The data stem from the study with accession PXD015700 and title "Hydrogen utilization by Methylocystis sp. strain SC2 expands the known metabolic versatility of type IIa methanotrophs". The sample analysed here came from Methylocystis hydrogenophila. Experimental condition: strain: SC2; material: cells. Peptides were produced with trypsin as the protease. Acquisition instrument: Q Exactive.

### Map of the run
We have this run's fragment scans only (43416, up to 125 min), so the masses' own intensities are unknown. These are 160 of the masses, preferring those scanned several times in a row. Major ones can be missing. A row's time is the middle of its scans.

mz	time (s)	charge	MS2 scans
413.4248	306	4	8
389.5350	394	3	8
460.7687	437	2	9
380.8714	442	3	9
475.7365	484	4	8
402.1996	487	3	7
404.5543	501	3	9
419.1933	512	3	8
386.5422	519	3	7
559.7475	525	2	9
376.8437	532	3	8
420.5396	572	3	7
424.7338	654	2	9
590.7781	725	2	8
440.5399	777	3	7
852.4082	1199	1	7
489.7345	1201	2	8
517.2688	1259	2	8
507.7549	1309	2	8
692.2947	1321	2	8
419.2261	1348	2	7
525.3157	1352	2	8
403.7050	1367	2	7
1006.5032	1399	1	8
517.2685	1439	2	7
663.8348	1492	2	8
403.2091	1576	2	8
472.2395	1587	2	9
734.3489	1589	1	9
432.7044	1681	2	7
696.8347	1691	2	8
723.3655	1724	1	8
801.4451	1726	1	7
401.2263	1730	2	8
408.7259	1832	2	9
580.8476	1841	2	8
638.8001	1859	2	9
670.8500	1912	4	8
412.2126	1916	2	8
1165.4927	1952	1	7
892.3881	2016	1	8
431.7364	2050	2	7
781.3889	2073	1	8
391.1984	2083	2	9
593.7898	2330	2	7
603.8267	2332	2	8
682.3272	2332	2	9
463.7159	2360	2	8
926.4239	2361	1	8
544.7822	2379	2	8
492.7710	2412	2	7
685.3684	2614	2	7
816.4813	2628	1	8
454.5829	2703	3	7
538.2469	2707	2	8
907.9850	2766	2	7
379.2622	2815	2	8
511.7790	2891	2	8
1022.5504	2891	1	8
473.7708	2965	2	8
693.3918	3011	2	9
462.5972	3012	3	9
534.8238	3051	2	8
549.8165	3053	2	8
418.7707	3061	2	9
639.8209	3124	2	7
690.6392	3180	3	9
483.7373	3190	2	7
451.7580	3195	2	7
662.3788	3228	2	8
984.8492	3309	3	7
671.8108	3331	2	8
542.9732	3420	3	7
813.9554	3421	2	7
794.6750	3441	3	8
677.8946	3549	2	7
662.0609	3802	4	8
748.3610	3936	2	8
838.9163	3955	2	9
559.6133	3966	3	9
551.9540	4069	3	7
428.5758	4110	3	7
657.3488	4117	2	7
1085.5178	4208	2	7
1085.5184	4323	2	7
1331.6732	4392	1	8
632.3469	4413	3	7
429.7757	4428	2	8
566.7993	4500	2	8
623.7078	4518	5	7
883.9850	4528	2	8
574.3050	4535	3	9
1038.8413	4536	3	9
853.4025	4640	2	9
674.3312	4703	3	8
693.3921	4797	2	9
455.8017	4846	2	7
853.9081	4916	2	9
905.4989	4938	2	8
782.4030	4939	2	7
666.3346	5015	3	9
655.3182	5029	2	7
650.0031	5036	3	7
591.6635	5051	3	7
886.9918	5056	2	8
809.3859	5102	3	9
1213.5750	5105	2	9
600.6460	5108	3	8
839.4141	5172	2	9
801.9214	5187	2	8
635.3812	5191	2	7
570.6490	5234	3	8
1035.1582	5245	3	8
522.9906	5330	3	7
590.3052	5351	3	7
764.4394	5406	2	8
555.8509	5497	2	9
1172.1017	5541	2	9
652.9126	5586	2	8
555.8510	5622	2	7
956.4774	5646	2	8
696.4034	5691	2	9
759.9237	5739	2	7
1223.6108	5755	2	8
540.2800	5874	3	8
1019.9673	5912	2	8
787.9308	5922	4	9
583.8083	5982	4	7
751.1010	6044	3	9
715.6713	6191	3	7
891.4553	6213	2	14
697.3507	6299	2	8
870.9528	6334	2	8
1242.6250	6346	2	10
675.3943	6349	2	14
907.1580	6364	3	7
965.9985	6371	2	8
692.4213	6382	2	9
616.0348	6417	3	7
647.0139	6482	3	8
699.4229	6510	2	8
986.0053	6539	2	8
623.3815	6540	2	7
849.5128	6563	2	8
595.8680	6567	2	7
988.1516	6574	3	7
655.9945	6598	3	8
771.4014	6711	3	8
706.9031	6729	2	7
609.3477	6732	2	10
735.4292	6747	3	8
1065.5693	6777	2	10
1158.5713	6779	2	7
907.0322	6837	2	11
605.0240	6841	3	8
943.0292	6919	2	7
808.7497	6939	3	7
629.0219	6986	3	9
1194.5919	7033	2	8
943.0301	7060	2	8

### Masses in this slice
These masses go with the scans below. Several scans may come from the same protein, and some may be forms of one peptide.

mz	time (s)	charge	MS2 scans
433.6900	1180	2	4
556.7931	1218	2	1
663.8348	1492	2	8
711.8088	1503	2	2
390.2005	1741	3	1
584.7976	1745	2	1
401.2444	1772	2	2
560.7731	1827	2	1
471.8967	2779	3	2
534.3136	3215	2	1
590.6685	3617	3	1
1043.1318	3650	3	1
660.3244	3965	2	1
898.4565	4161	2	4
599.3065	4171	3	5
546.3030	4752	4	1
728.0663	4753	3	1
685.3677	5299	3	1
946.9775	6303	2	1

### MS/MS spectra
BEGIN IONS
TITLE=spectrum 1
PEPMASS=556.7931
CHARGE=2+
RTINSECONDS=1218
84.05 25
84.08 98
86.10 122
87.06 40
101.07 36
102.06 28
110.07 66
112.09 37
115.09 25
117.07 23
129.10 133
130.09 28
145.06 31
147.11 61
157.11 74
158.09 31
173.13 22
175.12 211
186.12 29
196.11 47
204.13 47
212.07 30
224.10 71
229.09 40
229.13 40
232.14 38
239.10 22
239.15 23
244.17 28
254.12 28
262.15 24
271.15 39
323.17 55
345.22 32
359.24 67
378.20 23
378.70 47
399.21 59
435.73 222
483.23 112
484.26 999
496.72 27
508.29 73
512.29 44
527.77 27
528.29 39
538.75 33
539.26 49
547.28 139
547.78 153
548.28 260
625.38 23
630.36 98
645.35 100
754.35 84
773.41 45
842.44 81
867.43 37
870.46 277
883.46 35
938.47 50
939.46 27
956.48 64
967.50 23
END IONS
Shortlist:
#1 RNPDAAELAR | very strong
Annotation: 84.05 Imm-E-H2O; 86.10 Imm-L/I; 87.06 Imm-N; 102.06 Imm-E; 112.09 Imm-R-NH3; 157.11 y1-H2O; 158.09 y1-NH3; 175.12 y1; 229.13 y2-NH3; 254.12 b2-NH3; 271.15 b2; 359.24 y3; 483.23 b4; 547.78 parent-H2O++; 548.28 parent-NH3++; 630.36 y6; 754.35 b7; 842.44 y8; 867.43 b8; 938.47 b9; 939.46 y9-NH3; 956.48 y9
Probable co-eluting peptide: GSPPQHYIGR/2 at m/z 556.28, with 145.06 b2; 232.14 y2; 345.22 y3; 508.29 y4; 645.35 y5; 773.41 y6; 870.46 y7

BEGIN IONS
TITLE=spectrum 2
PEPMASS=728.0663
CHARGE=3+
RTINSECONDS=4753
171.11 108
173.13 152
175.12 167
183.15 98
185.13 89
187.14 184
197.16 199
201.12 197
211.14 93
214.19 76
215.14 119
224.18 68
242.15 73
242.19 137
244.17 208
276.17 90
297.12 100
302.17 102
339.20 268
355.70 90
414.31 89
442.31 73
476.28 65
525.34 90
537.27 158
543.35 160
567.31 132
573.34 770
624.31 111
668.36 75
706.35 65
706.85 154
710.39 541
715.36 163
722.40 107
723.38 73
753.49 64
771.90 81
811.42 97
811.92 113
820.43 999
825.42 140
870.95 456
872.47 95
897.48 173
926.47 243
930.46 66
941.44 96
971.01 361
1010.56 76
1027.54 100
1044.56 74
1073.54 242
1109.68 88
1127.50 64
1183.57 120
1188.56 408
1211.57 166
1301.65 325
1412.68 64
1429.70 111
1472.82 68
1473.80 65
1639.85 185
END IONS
Shortlist:
#1 KISITPLQLDFTDHPTVTR | very strong
Annotation: 173.13 int. IS-CO; 175.12 y1; 183.15 int. PL-CO; 187.14 int. IT-CO; 201.12 int. IS; 211.14 int. PL; 214.19 a2; 215.14 int. IT; 224.18 b2-H2O; 242.15 int. LQ; 242.19 b2; 276.17 y2; 302.17 int. SIT; 339.20 int. PLQ; 355.70 y6++; 414.31 a4; 442.31 b4; 476.28 y4; 525.34 b5-H2O; 537.27 y9++; 543.35 b5; 567.31 int. PLQLD; 573.34 y5; 706.35 y12-H2O++; 706.85 y12-NH3++; 710.39 y6; 715.36 y12++; 722.40 parent-NH3+++; 753.49 b7; 771.90 y13++; 811.42 y14-H2O++; 811.92 y14-NH3++; 820.43 y14++; 825.42 y7; 870.95 y15++; 926.47 y8; 971.01 y17++; 1073.54 y9; 1188.56 y10; 1301.65 y11; 1412.68 y12-NH3; 1429.70 y12; 1639.85 y14

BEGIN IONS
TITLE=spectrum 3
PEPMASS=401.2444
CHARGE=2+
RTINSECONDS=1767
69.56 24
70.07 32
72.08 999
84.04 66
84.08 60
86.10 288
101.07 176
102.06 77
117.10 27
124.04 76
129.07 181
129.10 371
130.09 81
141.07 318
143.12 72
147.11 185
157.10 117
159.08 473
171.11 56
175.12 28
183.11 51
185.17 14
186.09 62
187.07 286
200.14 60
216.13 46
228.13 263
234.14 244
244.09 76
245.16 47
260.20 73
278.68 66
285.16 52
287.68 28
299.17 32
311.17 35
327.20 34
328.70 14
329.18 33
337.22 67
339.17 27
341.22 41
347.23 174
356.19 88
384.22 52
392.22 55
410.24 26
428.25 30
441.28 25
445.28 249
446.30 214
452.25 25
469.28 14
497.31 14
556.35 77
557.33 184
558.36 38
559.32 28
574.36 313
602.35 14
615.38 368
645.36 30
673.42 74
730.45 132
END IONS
Shortlist:
#1 AGVQVLSK | very strong
Annotation: 72.08 Imm-V; 84.04 Imm-Q-NH3; 84.08 Imm-K-NH3; 86.10 Imm-L/I; 101.07 a2; 129.07 b2; 129.10 y1-H2O; 130.09 y1-NH3; 147.11 y1; 157.10 int. GV; 200.14 a3; 216.13 y2-H2O; 228.13 b3; 234.14 y2; 278.68 y5-H2O++; 285.16 int. GVQ; 287.68 y5++; 327.20 int. VQV; 328.70 y6-NH3++; 337.22 y6++; 339.17 b4-NH3; 341.22 int. QVL; 347.23 y3; 356.19 b4; 384.22 int. GVQV; 428.25 int. QVLS; 446.30 y4; 556.35 y5-H2O; 557.33 y5-NH3; 574.36 y5; 673.42 y6; 730.45 y7

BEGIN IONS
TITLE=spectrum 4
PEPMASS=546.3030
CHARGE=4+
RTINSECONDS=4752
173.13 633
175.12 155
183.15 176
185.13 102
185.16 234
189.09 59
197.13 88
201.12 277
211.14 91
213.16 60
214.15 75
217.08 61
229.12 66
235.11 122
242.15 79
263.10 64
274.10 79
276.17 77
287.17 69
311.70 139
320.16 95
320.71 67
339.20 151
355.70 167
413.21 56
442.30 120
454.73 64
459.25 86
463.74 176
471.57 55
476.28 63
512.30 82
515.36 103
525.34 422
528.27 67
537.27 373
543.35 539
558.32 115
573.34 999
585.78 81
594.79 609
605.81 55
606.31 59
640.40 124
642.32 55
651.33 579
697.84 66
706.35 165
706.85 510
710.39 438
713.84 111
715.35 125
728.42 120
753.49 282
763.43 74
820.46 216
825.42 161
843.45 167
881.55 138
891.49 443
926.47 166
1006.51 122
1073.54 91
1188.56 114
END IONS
The same neutral mass as scan 2, at another charge and at about the same time. Shared peaks include scan 2's y6, y6++, y7, y8, y9, y9++, y10 and y12++.
Shortlist:
#1 KISITPLQLDFTDHPTVTR | very strong
Annotation: 173.13 int. IS-CO; 175.12 y1; 183.15 int. PL-CO; 189.09 int. TD-CO; 201.12 int. IS; 211.14 int. PL; 214.15 int. LQ-CO; 217.08 int. TD; 229.12 int. LD; 235.11 int. DF-CO; 242.15 int. LQ; 263.10 int. DF; 276.17 y2; 287.17 y5++; 311.70 b6-H2O++; 320.71 b6++; 339.20 int. PLQ; 355.70 y6++; 413.21 y7++; 442.30 b4; 454.73 y8-H2O++; 463.74 y8++; 476.28 y4; 515.36 a5; 525.34 b5-H2O; 528.27 y9-H2O++; 537.27 y9++; 543.35 b5; 573.34 y5; 585.78 y10-H2O++; 594.79 y10++; 640.40 b6; 642.32 y11-H2O++; 651.33 y11++; 706.35 y12-H2O++; 706.85 y12-NH3++; 710.39 y6; 715.35 y12++; 753.49 b7; 825.42 y7; 881.55 b8; 926.47 y8; 1073.54 y9; 1188.56 y10

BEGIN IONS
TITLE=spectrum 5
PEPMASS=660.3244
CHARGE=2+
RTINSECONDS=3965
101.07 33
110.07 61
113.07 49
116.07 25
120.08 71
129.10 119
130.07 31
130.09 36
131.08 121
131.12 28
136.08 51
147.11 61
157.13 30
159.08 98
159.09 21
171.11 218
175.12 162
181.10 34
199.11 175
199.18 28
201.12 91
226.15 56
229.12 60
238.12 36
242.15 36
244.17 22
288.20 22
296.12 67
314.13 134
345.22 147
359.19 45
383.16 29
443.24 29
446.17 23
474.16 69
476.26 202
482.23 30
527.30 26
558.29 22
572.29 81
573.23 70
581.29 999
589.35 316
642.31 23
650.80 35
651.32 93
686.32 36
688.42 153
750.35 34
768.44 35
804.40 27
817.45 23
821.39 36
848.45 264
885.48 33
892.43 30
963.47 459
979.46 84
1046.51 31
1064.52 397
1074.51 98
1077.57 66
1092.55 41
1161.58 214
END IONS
Shortlist:
#1 GTPTDC[Carbamidomethyl]VIMGLR | very strong
Annotation: 131.08 a2; 159.08 b2; 171.11 int. GL; 175.12 y1; 181.10 int. TP-H2O; 199.11 int. TP; 238.12 b3-H2O; 288.20 y2; 296.12 int. PTD-H2O; 314.13 int. PTD; 345.22 y3; 474.16 int. PTDC[Carbamidomethyl]; 476.26 y4; 572.29 y10-H2O++; 573.23 int. PTDC[Carbamidomethyl]V; 581.29 y10++; 589.35 y5; 651.32 parent-H2O++; 686.32 int. PTDC[Carbamidomethyl]VI; 688.42 y6; 848.45 y7; 963.47 y8; 1046.51 y9-H2O; 1064.52 y9; 1161.58 y10

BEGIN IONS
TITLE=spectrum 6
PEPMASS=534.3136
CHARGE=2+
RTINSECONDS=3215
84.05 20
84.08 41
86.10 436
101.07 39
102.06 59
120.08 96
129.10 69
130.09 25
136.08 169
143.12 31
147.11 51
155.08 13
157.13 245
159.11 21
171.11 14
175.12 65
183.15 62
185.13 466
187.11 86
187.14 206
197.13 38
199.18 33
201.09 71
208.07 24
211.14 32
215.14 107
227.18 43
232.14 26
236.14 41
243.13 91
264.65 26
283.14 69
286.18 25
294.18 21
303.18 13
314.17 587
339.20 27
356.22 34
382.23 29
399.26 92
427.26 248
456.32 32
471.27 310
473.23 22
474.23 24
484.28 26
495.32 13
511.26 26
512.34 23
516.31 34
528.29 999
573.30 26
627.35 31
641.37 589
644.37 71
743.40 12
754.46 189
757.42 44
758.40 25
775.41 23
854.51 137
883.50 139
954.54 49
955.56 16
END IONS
Shortlist:
#1 LAELIGPAAGR | very strong
Annotation: 84.05 Imm-E-H2O; 86.10 Imm-L/I; 102.06 Imm-E; 143.12 int. IG-CO; 155.08 int. GP; 157.13 a2; 171.11 int. IG; 175.12 y1; 185.13 b2; 199.18 int. LI-CO; 201.09 int. AE; 215.14 int. EL-CO; 227.18 int. LI; 232.14 y2; 236.14 y5++; 243.13 int. EL; 264.65 y6++; 286.18 a3; 303.18 y3; 314.17 b3; 339.20 int. IGPA; 356.22 int. ELI; 399.26 a4; 427.26 b4; 471.27 y5; 511.26 y6-NH3; 528.29 y6; 641.37 y7; 754.46 y8; 883.50 y9; 954.54 y10

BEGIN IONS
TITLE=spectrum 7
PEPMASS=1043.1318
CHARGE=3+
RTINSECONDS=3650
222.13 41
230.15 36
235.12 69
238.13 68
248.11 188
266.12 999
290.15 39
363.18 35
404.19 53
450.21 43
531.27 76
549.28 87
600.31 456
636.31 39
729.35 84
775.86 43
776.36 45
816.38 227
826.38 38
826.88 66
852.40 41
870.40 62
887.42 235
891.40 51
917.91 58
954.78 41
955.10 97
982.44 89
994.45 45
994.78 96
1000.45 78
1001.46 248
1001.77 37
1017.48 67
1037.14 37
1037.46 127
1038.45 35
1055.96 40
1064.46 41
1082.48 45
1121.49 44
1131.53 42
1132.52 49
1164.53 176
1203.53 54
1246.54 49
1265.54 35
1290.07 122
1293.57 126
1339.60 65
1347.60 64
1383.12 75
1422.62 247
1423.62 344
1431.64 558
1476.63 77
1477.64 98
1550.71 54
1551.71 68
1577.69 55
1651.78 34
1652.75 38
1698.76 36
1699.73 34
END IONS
Shortlist:
#1 AGHPSVSSFFNTDETKEEYNASEPVNDR | very strong
Annotation: 230.15 int. TK; 235.12 int. HP; 238.13 a3; 248.11 b3-H2O; 266.12 b3; 290.15 y2; 363.18 b4; 404.19 y3; 450.21 b5; 531.27 b6-H2O; 549.28 b6; 600.31 y5; 636.31 b7; 729.35 y6; 775.86 y13++; 776.36 y13++ isotope; 816.38 y7; 826.38 y14++; 826.88 y14++ isotope; 852.40 b9-H2O; 870.40 b9; 887.42 y8; 917.91 b17++; 982.44 b18++; 1000.45 y26+++; 1001.46 y9; 1017.48 b10; 1037.14 parent-H2O+++; 1037.46 parent-NH3+++; 1055.96 y18++; 1131.53 b11; 1164.53 y10; 1246.54 y21++; 1290.07 y22++; 1293.57 y11; 1339.60 y23++; 1347.60 b13; 1383.12 y24++; 1422.62 y12; 1423.62 y12 isotope; 1431.64 y25++; 1476.63 b14; 1477.64 b14 isotope; 1550.71 y13; 1551.71 y13 isotope; 1577.69 b15

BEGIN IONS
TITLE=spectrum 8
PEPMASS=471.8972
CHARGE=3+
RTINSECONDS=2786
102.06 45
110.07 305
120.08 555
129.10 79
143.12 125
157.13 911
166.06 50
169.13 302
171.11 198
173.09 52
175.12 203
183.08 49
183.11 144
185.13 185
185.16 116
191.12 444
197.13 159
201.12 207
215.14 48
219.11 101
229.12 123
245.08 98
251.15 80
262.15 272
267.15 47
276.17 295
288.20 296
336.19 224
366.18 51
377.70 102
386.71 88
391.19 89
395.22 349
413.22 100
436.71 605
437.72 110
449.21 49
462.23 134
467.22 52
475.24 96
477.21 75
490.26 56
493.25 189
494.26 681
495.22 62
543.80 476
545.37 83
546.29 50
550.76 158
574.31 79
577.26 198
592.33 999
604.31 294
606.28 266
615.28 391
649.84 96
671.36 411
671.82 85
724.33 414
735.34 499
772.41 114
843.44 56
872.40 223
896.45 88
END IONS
Shortlist:
#1 ALEDIHMNVESR | very strong
Annotation: 102.06 Imm-E; 110.07 Imm-H; 157.13 a2; 175.12 y1; 185.13 b2; 262.15 y2; 366.18 int. DIH; 391.19 y3; 436.71 y7++; 490.26 y4; 493.25 y8++; 550.76 y9++; 604.31 y5; 606.28 y10-H2O++; 615.28 y10++; 671.82 y11++; 735.34 y6; 872.40 y7

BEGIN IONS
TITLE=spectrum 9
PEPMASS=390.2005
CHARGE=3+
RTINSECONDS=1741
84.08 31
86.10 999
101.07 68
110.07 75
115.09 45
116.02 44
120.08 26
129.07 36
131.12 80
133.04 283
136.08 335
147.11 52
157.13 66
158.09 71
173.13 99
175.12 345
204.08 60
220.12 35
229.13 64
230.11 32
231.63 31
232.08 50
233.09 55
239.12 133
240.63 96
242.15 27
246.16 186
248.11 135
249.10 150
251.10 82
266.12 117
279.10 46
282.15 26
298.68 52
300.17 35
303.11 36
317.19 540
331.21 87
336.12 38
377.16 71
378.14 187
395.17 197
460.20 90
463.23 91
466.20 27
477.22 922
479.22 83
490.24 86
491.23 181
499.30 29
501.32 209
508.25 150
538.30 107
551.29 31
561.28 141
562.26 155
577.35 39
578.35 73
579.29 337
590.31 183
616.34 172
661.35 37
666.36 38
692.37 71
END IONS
Shortlist:
#1 QHEIALC[Carbamidomethyl]AAR | very strong
Annotation: 86.10 Imm-L/I; 101.07 a1; 110.07 Imm-H; 133.04 Imm-C(cam); 158.09 y1-NH3; 175.12 y1; 204.08 int. C[Carbamidomethyl]A-CO; 229.13 y2-NH3; 232.08 int. C[Carbamidomethyl]A; 239.12 y4++; 246.16 y2; 248.11 b2-H2O; 249.10 b2-NH3; 266.12 b2; 300.17 y3-NH3; 303.11 int. C[Carbamidomethyl]AA; 317.19 y3; 377.16 b3-H2O; 378.14 b3-NH3; 395.17 b3; 460.20 y4-NH3; 477.22 y4; 490.24 b4-H2O; 491.23 b4-NH3; 508.25 b4; 551.29 a5; 561.28 b5-H2O; 562.26 b5-NH3; 579.29 b5; 590.31 y5; 661.35 y6; 692.37 b6

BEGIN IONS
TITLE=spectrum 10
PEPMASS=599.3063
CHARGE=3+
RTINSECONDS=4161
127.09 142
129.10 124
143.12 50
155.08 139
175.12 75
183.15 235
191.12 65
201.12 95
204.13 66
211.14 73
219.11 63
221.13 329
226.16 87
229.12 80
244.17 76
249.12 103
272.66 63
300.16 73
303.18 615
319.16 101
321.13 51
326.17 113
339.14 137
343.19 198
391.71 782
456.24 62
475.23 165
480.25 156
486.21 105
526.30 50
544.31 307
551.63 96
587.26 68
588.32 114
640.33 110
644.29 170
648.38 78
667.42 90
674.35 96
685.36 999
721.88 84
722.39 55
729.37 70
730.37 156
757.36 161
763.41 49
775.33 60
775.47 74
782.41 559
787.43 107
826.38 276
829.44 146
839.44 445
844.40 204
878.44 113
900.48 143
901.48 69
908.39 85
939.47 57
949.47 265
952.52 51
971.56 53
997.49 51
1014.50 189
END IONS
Shortlist:
#1 SNHFTGLSLGPPLGDQR | very strong
Annotation: 127.09 int. GP-CO; 155.08 int. GP; 175.12 y1; 183.15 int. PL-CO; 201.12 int. LS; 211.14 int. PL; 221.13 int. FT-CO; 249.12 int. FT; 303.18 y2; 321.13 b3-H2O; 339.14 b3; 343.19 y6++; 391.71 y7++; 475.23 y4; 480.25 int. PPLGD; 486.21 b4; 587.26 b5; 685.36 y6; 729.37 a7; 757.36 b7; 782.41 y7; 826.38 b8-H2O; 839.44 y8; 844.40 b8; 939.47 b9-H2O; 952.52 y9; 1014.50 b10

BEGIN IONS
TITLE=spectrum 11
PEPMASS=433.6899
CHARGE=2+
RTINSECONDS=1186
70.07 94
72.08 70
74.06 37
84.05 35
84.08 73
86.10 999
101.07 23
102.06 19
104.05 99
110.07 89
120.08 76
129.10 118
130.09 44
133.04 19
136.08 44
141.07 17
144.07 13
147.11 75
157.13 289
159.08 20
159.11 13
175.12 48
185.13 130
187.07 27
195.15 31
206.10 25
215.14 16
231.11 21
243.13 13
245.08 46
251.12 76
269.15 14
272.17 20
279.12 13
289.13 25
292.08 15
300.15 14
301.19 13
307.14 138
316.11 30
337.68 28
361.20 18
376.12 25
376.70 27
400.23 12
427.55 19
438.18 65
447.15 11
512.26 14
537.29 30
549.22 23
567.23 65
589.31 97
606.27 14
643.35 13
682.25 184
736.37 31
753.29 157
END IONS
Shortlist:
#1 LADEMC[Carbamidomethyl]K | very strong
Annotation: 84.05 Imm-E-H2O; 84.08 Imm-K-NH3; 86.10 Imm-L/I; 102.06 Imm-E; 104.05 Imm-M; 129.10 y1-H2O; 130.09 y1-NH3; 133.04 Imm-C(cam); 147.11 y1; 157.13 a2; 159.08 int. AD-CO; 185.13 b2; 187.07 int. AD; 245.08 int. DE; 289.13 y2-H2O; 292.08 int. MC[Carbamidomethyl]; 300.15 b3; 307.14 y2; 316.11 int. ADE; 376.12 int. DEM; 438.18 y3; 447.15 int. ADEM; 549.22 y4-H2O; 567.23 y4; 682.25 y5; 753.29 y6

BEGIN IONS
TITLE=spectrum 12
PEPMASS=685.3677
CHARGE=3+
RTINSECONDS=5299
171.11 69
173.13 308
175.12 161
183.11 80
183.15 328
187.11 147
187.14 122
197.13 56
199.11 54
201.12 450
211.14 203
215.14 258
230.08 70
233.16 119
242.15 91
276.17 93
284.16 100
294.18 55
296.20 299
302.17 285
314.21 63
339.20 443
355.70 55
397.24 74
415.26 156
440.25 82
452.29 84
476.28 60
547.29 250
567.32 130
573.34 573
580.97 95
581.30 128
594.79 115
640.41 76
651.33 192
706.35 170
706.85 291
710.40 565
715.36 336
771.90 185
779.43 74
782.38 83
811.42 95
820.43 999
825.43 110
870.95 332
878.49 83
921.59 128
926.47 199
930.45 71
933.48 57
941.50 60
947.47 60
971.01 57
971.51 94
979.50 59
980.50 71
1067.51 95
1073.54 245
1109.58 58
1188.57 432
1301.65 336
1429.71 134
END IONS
Relative to scan 2, this peptide measures about 128.10 Da lighter. Shared peaks include scan 2's y10, y11, y12, y12++, y13++, y14++, y15++ and y17++. Moved by the same mass: that scan's b4 to 314.21 (b3 here), b5 to 415.26 (b4 here).
Shortlist:
#1 ISITPLQLDFTDHPTVTR | very strong
Annotation: 171.11 int. TP-CO; 173.13 a2; 175.12 y1; 183.11 b2-H2O; 183.15 int. PL-CO; 187.14 int. IT-CO; 197.13 int. IT-H2O; 199.11 int. TP; 201.12 b2; 211.14 int. PL; 215.14 int. IT; 242.15 int. LQ; 276.17 y2; 284.16 int. SIT-H2O; 296.20 b3-H2O; 302.17 int. SIT; 314.21 b3; 339.20 int. PLQ; 355.70 y6++; 397.24 b4-H2O; 415.26 b4; 440.25 int. TPLQ; 452.29 int. PLQL; 476.28 y4; 567.32 int. PLQLD; 573.34 y5; 580.97 y15+++; 581.30 y15+++ isotope; 594.79 y10++; 651.33 y11++; 706.35 y12-H2O++; 706.85 y12-NH3++; 710.40 y6; 715.36 y12++; 771.90 y13++; 811.42 y14-H2O++; 820.43 y14++; 825.43 y7; 870.95 y15++; 926.47 y8; 971.01 y17++; 971.51 y17++ isotope; 1073.54 y9; 1188.57 y10; 1301.65 y11; 1429.71 y12

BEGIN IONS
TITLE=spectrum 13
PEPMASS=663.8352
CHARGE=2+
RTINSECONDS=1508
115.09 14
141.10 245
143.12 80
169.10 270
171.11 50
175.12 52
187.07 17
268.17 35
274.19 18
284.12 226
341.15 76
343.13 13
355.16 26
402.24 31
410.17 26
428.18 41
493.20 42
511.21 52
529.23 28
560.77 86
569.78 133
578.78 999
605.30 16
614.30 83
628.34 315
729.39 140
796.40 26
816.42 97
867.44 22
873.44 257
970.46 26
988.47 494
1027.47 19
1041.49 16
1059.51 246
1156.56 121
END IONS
Shortlist:
#1 VAPADGSTPEQVR | very strong
Annotation: 141.10 int. AP-CO; 143.12 a2; 169.10 int. AP; 171.11 b2; 175.12 y1; 187.07 int. AD; 268.17 b3; 274.19 y2; 284.12 int. PAD; 341.15 int. PADG; 355.16 int. PEQ; 402.24 y3; 428.18 int. PADGS; 529.23 int. PADGST; 569.78 y11-H2O++; 578.78 y11++; 605.30 y12-H2O++; 614.30 y12++; 628.34 y5; 729.39 y6; 816.42 y7; 873.44 y8; 970.46 y9-H2O; 988.47 y9; 1041.49 y10-H2O; 1059.51 y10; 1156.56 y11

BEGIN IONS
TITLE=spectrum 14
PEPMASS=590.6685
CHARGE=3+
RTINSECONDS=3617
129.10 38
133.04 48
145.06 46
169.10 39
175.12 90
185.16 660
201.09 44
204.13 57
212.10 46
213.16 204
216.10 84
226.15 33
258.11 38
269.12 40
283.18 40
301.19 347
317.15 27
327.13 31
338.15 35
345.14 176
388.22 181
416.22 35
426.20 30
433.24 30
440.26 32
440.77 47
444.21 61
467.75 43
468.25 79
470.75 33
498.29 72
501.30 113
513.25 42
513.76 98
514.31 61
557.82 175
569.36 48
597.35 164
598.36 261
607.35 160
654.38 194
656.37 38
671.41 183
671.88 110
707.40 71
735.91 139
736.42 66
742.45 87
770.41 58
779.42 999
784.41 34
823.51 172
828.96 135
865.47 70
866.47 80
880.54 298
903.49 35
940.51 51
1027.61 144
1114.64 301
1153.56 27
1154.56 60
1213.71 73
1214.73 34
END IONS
Shortlist:
#1 IVSGAEVSFGPKPNIVR | very strong
Annotation: 145.06 int. SG; 175.12 y1; 185.16 a2; 201.09 int. AE; 212.10 int. PN; 213.16 b2; 216.10 int. SGA; 226.15 int. PK; 258.11 int. GAE; 283.18 int. GPK; 345.14 int. SGAE; 440.77 y8++; 514.31 y9++; 557.82 y10++; 598.36 y5; 607.35 y11++; 671.88 y12++; 707.40 y13++; 735.91 y14++; 770.41 y15-H2O++; 779.42 y15++; 823.51 y7; 828.96 y16++; 880.54 y8; 1027.61 y9; 1114.64 y10; 1213.71 y11
Probable co-eluting peptide: RPMLVGPNC[Carbamidomethyl]AGIISPGK/3 at m/z 589.65, with 204.13 y2; 301.19 y3; 388.22 y4; 498.29 b4; 501.30 y5; 597.35 b5; 654.38 b6; 671.41 y7; 742.45 y8; 865.47 b8; 1153.56 b11

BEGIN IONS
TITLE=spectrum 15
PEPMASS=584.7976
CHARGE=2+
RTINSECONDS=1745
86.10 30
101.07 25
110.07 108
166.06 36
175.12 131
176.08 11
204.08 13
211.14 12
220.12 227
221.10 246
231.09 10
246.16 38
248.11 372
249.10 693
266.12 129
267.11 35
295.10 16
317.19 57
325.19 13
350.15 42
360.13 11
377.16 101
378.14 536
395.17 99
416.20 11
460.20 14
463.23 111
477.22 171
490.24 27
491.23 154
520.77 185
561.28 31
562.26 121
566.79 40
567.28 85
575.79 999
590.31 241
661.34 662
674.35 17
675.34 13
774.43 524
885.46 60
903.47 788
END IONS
The same neutral mass as scan 9, in a different charge state and at about the same time. Recurring here: scan 9's b2, b3, y1, y2, y3, y4, y5 and y6.
Shortlist:
#1 QHEIALC[Carbamidomethyl]AAR | very strong
Annotation: 86.10 Imm-L/I; 101.07 a1; 110.07 Imm-H; 175.12 y1; 246.16 y2; 248.11 b2-H2O; 249.10 b2-NH3; 266.12 b2; 267.11 int. HE; 317.19 y3; 377.16 b3-H2O; 378.14 b3-NH3; 395.17 b3; 416.20 int. ALC[Carbamidomethyl]A; 460.20 y4-NH3; 477.22 y4; 490.24 b4-H2O; 491.23 b4-NH3; 520.77 y9++; 561.28 b5-H2O; 562.26 b5-NH3; 575.79 parent-H2O++; 590.31 y5; 661.34 y6; 675.34 b6-NH3; 774.43 y7; 885.46 y8-H2O; 903.47 y8

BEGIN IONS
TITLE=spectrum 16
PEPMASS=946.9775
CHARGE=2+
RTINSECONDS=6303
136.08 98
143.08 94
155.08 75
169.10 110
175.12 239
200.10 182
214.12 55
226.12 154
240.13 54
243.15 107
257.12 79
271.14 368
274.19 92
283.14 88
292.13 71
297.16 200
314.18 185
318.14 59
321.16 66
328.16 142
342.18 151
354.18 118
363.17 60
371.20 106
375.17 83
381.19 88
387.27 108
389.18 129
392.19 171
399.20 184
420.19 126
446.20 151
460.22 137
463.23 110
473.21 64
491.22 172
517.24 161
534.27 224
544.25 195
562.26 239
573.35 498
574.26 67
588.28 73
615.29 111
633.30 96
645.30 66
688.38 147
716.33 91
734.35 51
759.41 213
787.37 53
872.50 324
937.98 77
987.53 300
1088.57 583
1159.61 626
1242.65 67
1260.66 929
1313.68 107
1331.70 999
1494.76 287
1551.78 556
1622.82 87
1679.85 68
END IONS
Shortlist:
#1 AAAGAGFSTATDLADWLVR | very strong
Annotation: 143.08 b2; 175.12 y1; 200.10 int. AAG; 214.12 b3; 243.15 a4; 257.12 int. AGAG; 271.14 b4; 274.19 y2; 292.13 int. GFS; 314.18 a5; 342.18 b5; 363.17 int. AGFS; 371.20 a6; 381.19 b6-H2O; 387.27 y3; 399.20 b6; 573.35 y4; 615.29 b8-H2O; 633.30 b8; 688.38 y5; 716.33 b9-H2O; 734.35 b9; 759.41 y6; 787.37 b10-H2O; 872.50 y7; 937.98 parent-H2O++; 987.53 y8; 1088.57 y9; 1159.61 y10; 1242.65 y11-H2O; 1260.66 y11; 1494.76 y13; 1551.78 y14; 1622.82 y15; 1679.85 y16

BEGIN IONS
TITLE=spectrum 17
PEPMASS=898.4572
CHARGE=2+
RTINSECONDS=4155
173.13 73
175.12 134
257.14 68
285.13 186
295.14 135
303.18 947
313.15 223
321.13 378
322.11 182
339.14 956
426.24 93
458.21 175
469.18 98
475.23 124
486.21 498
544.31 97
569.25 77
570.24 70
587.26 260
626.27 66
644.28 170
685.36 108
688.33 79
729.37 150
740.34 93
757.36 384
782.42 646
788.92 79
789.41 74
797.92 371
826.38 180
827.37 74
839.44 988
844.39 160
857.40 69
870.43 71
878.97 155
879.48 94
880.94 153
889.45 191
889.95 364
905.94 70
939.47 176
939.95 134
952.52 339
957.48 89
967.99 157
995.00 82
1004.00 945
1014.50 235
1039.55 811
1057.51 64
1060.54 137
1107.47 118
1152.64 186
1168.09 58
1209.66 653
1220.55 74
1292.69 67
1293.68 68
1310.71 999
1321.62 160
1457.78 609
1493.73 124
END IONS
Same neutral mass as scan 10, in a different charge state and at about the same time. The peaks in common include that scan's b10, y1, y2, y4, y6, y7, y8 and y9.
Shortlist:
#1 SNHFTGLSLGPPLGDQR | very strong
Annotation: 175.12 y1; 257.14 int. HF-CO; 285.13 int. HF; 303.18 y2; 321.13 b3-H2O; 322.11 b3-NH3; 339.14 b3; 458.21 a4; 469.18 b4-NH3; 475.23 y4; 486.21 b4; 569.25 b5-H2O; 570.24 b5-NH3; 587.26 b5; 626.27 b6-H2O; 644.28 b6; 685.36 y6; 729.37 a7; 740.34 b7-NH3; 757.36 b7; 782.42 y7; 789.41 y15-NH3++; 797.92 y15++; 826.38 b8-H2O; 827.37 b8-NH3; 839.44 y8; 844.39 b8; 889.45 parent-H2O++; 889.95 parent-NH3++; 939.47 b9-H2O; 952.52 y9; 957.48 b9; 1014.50 b10; 1039.55 y10; 1152.64 y11; 1209.66 y12; 1292.69 y13-H2O; 1293.68 y13-NH3; 1310.71 y13; 1457.78 y14; 1493.73 b15

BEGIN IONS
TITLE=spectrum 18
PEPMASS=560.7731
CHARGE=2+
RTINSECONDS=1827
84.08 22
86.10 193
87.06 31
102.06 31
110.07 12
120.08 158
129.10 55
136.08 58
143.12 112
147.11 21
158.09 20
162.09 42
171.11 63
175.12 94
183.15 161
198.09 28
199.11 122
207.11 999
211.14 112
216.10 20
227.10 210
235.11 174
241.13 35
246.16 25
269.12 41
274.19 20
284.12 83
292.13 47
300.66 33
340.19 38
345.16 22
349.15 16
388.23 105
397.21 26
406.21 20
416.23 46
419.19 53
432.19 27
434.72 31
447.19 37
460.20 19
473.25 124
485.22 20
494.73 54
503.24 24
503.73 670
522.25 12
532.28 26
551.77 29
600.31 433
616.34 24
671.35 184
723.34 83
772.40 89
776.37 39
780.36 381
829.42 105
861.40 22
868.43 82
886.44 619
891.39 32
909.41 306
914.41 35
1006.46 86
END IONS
Shortlist:
#1 SFGGTAPDNVR | very strong
Annotation: 87.06 Imm-N; 120.08 Imm-F; 158.09 y1-NH3; 175.12 y1; 198.09 int. GGT-H2O; 207.11 a2; 216.10 int. GGT; 235.11 b2; 274.19 y2; 284.12 int. APD; 292.13 b3; 300.66 y5++; 349.15 b4; 388.23 y3; 406.21 y8-H2O++; 432.19 b5-H2O; 434.72 y9-H2O++; 551.77 parent-H2O++; 600.31 y5; 671.35 y6; 772.40 y7; 829.42 y8; 868.43 y9-H2O; 886.44 y9

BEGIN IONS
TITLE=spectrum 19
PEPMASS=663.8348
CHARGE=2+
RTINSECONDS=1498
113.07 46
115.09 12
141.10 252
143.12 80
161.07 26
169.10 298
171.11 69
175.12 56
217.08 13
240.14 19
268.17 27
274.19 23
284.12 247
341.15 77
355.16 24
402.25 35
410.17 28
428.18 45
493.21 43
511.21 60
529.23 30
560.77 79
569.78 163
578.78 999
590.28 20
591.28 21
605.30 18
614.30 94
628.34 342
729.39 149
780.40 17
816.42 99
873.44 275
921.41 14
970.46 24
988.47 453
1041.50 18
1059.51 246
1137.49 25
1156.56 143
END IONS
The same precursor as scan 13 and at about the same time. Shared peaks include that scan's y6, y7, y8, y9, y10, y11, y11++ and y12++.
Shortlist:
#1 VAPADGSTPEQVR | very strong
Annotation: 141.10 int. AP-CO; 143.12 a2; 169.10 int. AP; 171.11 b2; 175.12 y1; 240.14 int. APA; 268.17 b3; 274.19 y2; 284.12 int. PAD; 341.15 int. PADG; 355.16 int. PEQ; 402.25 y3; 428.18 int. PADGS; 529.23 int. PADGST; 569.78 y11-H2O++; 578.78 y11++; 605.30 y12-H2O++; 614.30 y12++; 628.34 y5; 729.39 y6; 816.42 y7; 873.44 y8; 970.46 y9-H2O; 988.47 y9; 1041.50 y10-H2O; 1059.51 y10; 1156.56 y11

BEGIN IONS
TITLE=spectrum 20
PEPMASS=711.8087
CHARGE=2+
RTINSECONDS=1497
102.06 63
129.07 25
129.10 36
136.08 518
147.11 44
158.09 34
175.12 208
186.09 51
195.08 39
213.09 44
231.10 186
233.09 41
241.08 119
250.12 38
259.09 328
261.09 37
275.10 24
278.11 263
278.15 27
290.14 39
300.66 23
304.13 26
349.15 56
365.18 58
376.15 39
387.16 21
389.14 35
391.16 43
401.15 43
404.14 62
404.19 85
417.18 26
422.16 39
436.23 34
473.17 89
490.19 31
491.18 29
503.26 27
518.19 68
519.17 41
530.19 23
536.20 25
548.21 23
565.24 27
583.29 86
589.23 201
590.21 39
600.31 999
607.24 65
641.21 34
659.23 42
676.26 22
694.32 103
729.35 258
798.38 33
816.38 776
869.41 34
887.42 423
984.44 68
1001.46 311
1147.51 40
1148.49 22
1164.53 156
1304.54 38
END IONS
Relative to scan 7, this peptide measures about 1704.77 Da lighter. Recurring here: that scan's y2, y3, y5, y6, y7, y8, y9 and y10.
Shortlist:
#1 EEYNASEPVNDR | very strong
Annotation: 102.06 a1; 136.08 Imm-Y; 158.09 y1-NH3; 175.12 y1; 186.09 int. NA; 231.10 a2; 241.08 b2-H2O; 250.12 int. YN-CO; 259.09 b2; 278.11 int. YN; 290.14 y2; 349.15 int. YNA; 387.16 y3-NH3; 404.14 b3-H2O; 404.19 y3; 422.16 b3; 503.26 y4; 518.19 b4-H2O; 519.17 b4-NH3; 536.20 b4; 583.29 y5-NH3; 589.23 b5-H2O; 590.21 b5-NH3; 600.31 y5; 607.24 b5; 676.26 b6-H2O; 729.35 y6; 798.38 y7-H2O; 816.38 y7; 869.41 y8-H2O; 887.42 y8; 984.44 y9-NH3; 1001.46 y9; 1147.51 y10-NH3; 1164.53 y10

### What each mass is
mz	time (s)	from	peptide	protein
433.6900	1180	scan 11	LADEMC[Carbamidomethyl]K	Methylenetetrahydromethanopterin dehydrogenase (A0ABX6EL27)
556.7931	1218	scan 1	RNPDAAELAR	argH
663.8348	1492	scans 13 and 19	VAPADGSTPEQVR	Methylenetetrahydromethanopterin dehydrogenase (A0ABX6EL27)
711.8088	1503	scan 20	EEYNASEPVNDR	DUF4331 domain-containing protein (A0ABX6ELP8)
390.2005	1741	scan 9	QHEIALC[Carbamidomethyl]AAR	Methylenetetrahydromethanopterin dehydrogenase (A0ABX6EL27)
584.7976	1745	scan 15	QHEIALC[Carbamidomethyl]AAR	Methylenetetrahydromethanopterin dehydrogenase (A0ABX6EL27)
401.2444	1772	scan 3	AGVQVLSK	Methylenetetrahydromethanopterin dehydrogenase (A0ABX6EL27)
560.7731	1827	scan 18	SFGGTAPDNVR	argH
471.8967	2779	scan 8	ALEDIHMNVESR	argH
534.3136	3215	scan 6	LAELIGPAAGR	argH
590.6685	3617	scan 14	IVSGAEVSFGPKPNIVR	DUF4331 domain-containing protein (A0ABX6ELP8)
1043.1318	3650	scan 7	AGHPSVSSFFNTDETKEEYNASEPVNDR	DUF4331 domain-containing protein (A0ABX6ELP8)
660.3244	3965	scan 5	GTPTDC[Carbamidomethyl]VIMGLR	surE
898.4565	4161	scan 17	SNHFTGLSLGPPLGDQR	DUF4331 domain-containing protein (A0ABX6ELP8)
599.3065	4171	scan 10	SNHFTGLSLGPPLGDQR	DUF4331 domain-containing protein (A0ABX6ELP8)
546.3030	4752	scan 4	KISITPLQLDFTDHPTVTR	surE
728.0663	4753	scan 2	KISITPLQLDFTDHPTVTR	surE
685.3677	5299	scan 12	ISITPLQLDFTDHPTVTR	surE
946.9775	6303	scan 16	AAAGAGFSTATDLADWLVR	a variant or close relative of argH

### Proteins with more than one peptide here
- Scans 1, 6, 8, 16 and 18: 5 peptides of Argininosuccinate lyase (argH, A0ABX6EK48, Methylocystis rosea) or of its close relatives.
- Scans 2, 4, 5 and 12: 3 peptides of 5'-nucleotidase SurE (surE, A0A3G8M6Y2, Methylocystis rosea). These scans cover residues 66-77 and 230-248 of its 257 residues.
- Scans 3, 9, 11, 13, 15 and 19: 4 peptides of Methylenetetrahydromethanopterin dehydrogenase (F7D13_12575, A0ABX6EL27, Methylocystis rosea). These scans cover residues 165-171, 177-189 and 194-211 of its 296 residues.
- Scans 7, 10, 14, 17 and 20: 4 peptides of DUF4331 domain-containing protein (F7D13_12900, A0ABX6ELP8, Methylocystis rosea). These scans cover residues 2-18, 105-121 and 215-242 of its 335 residues.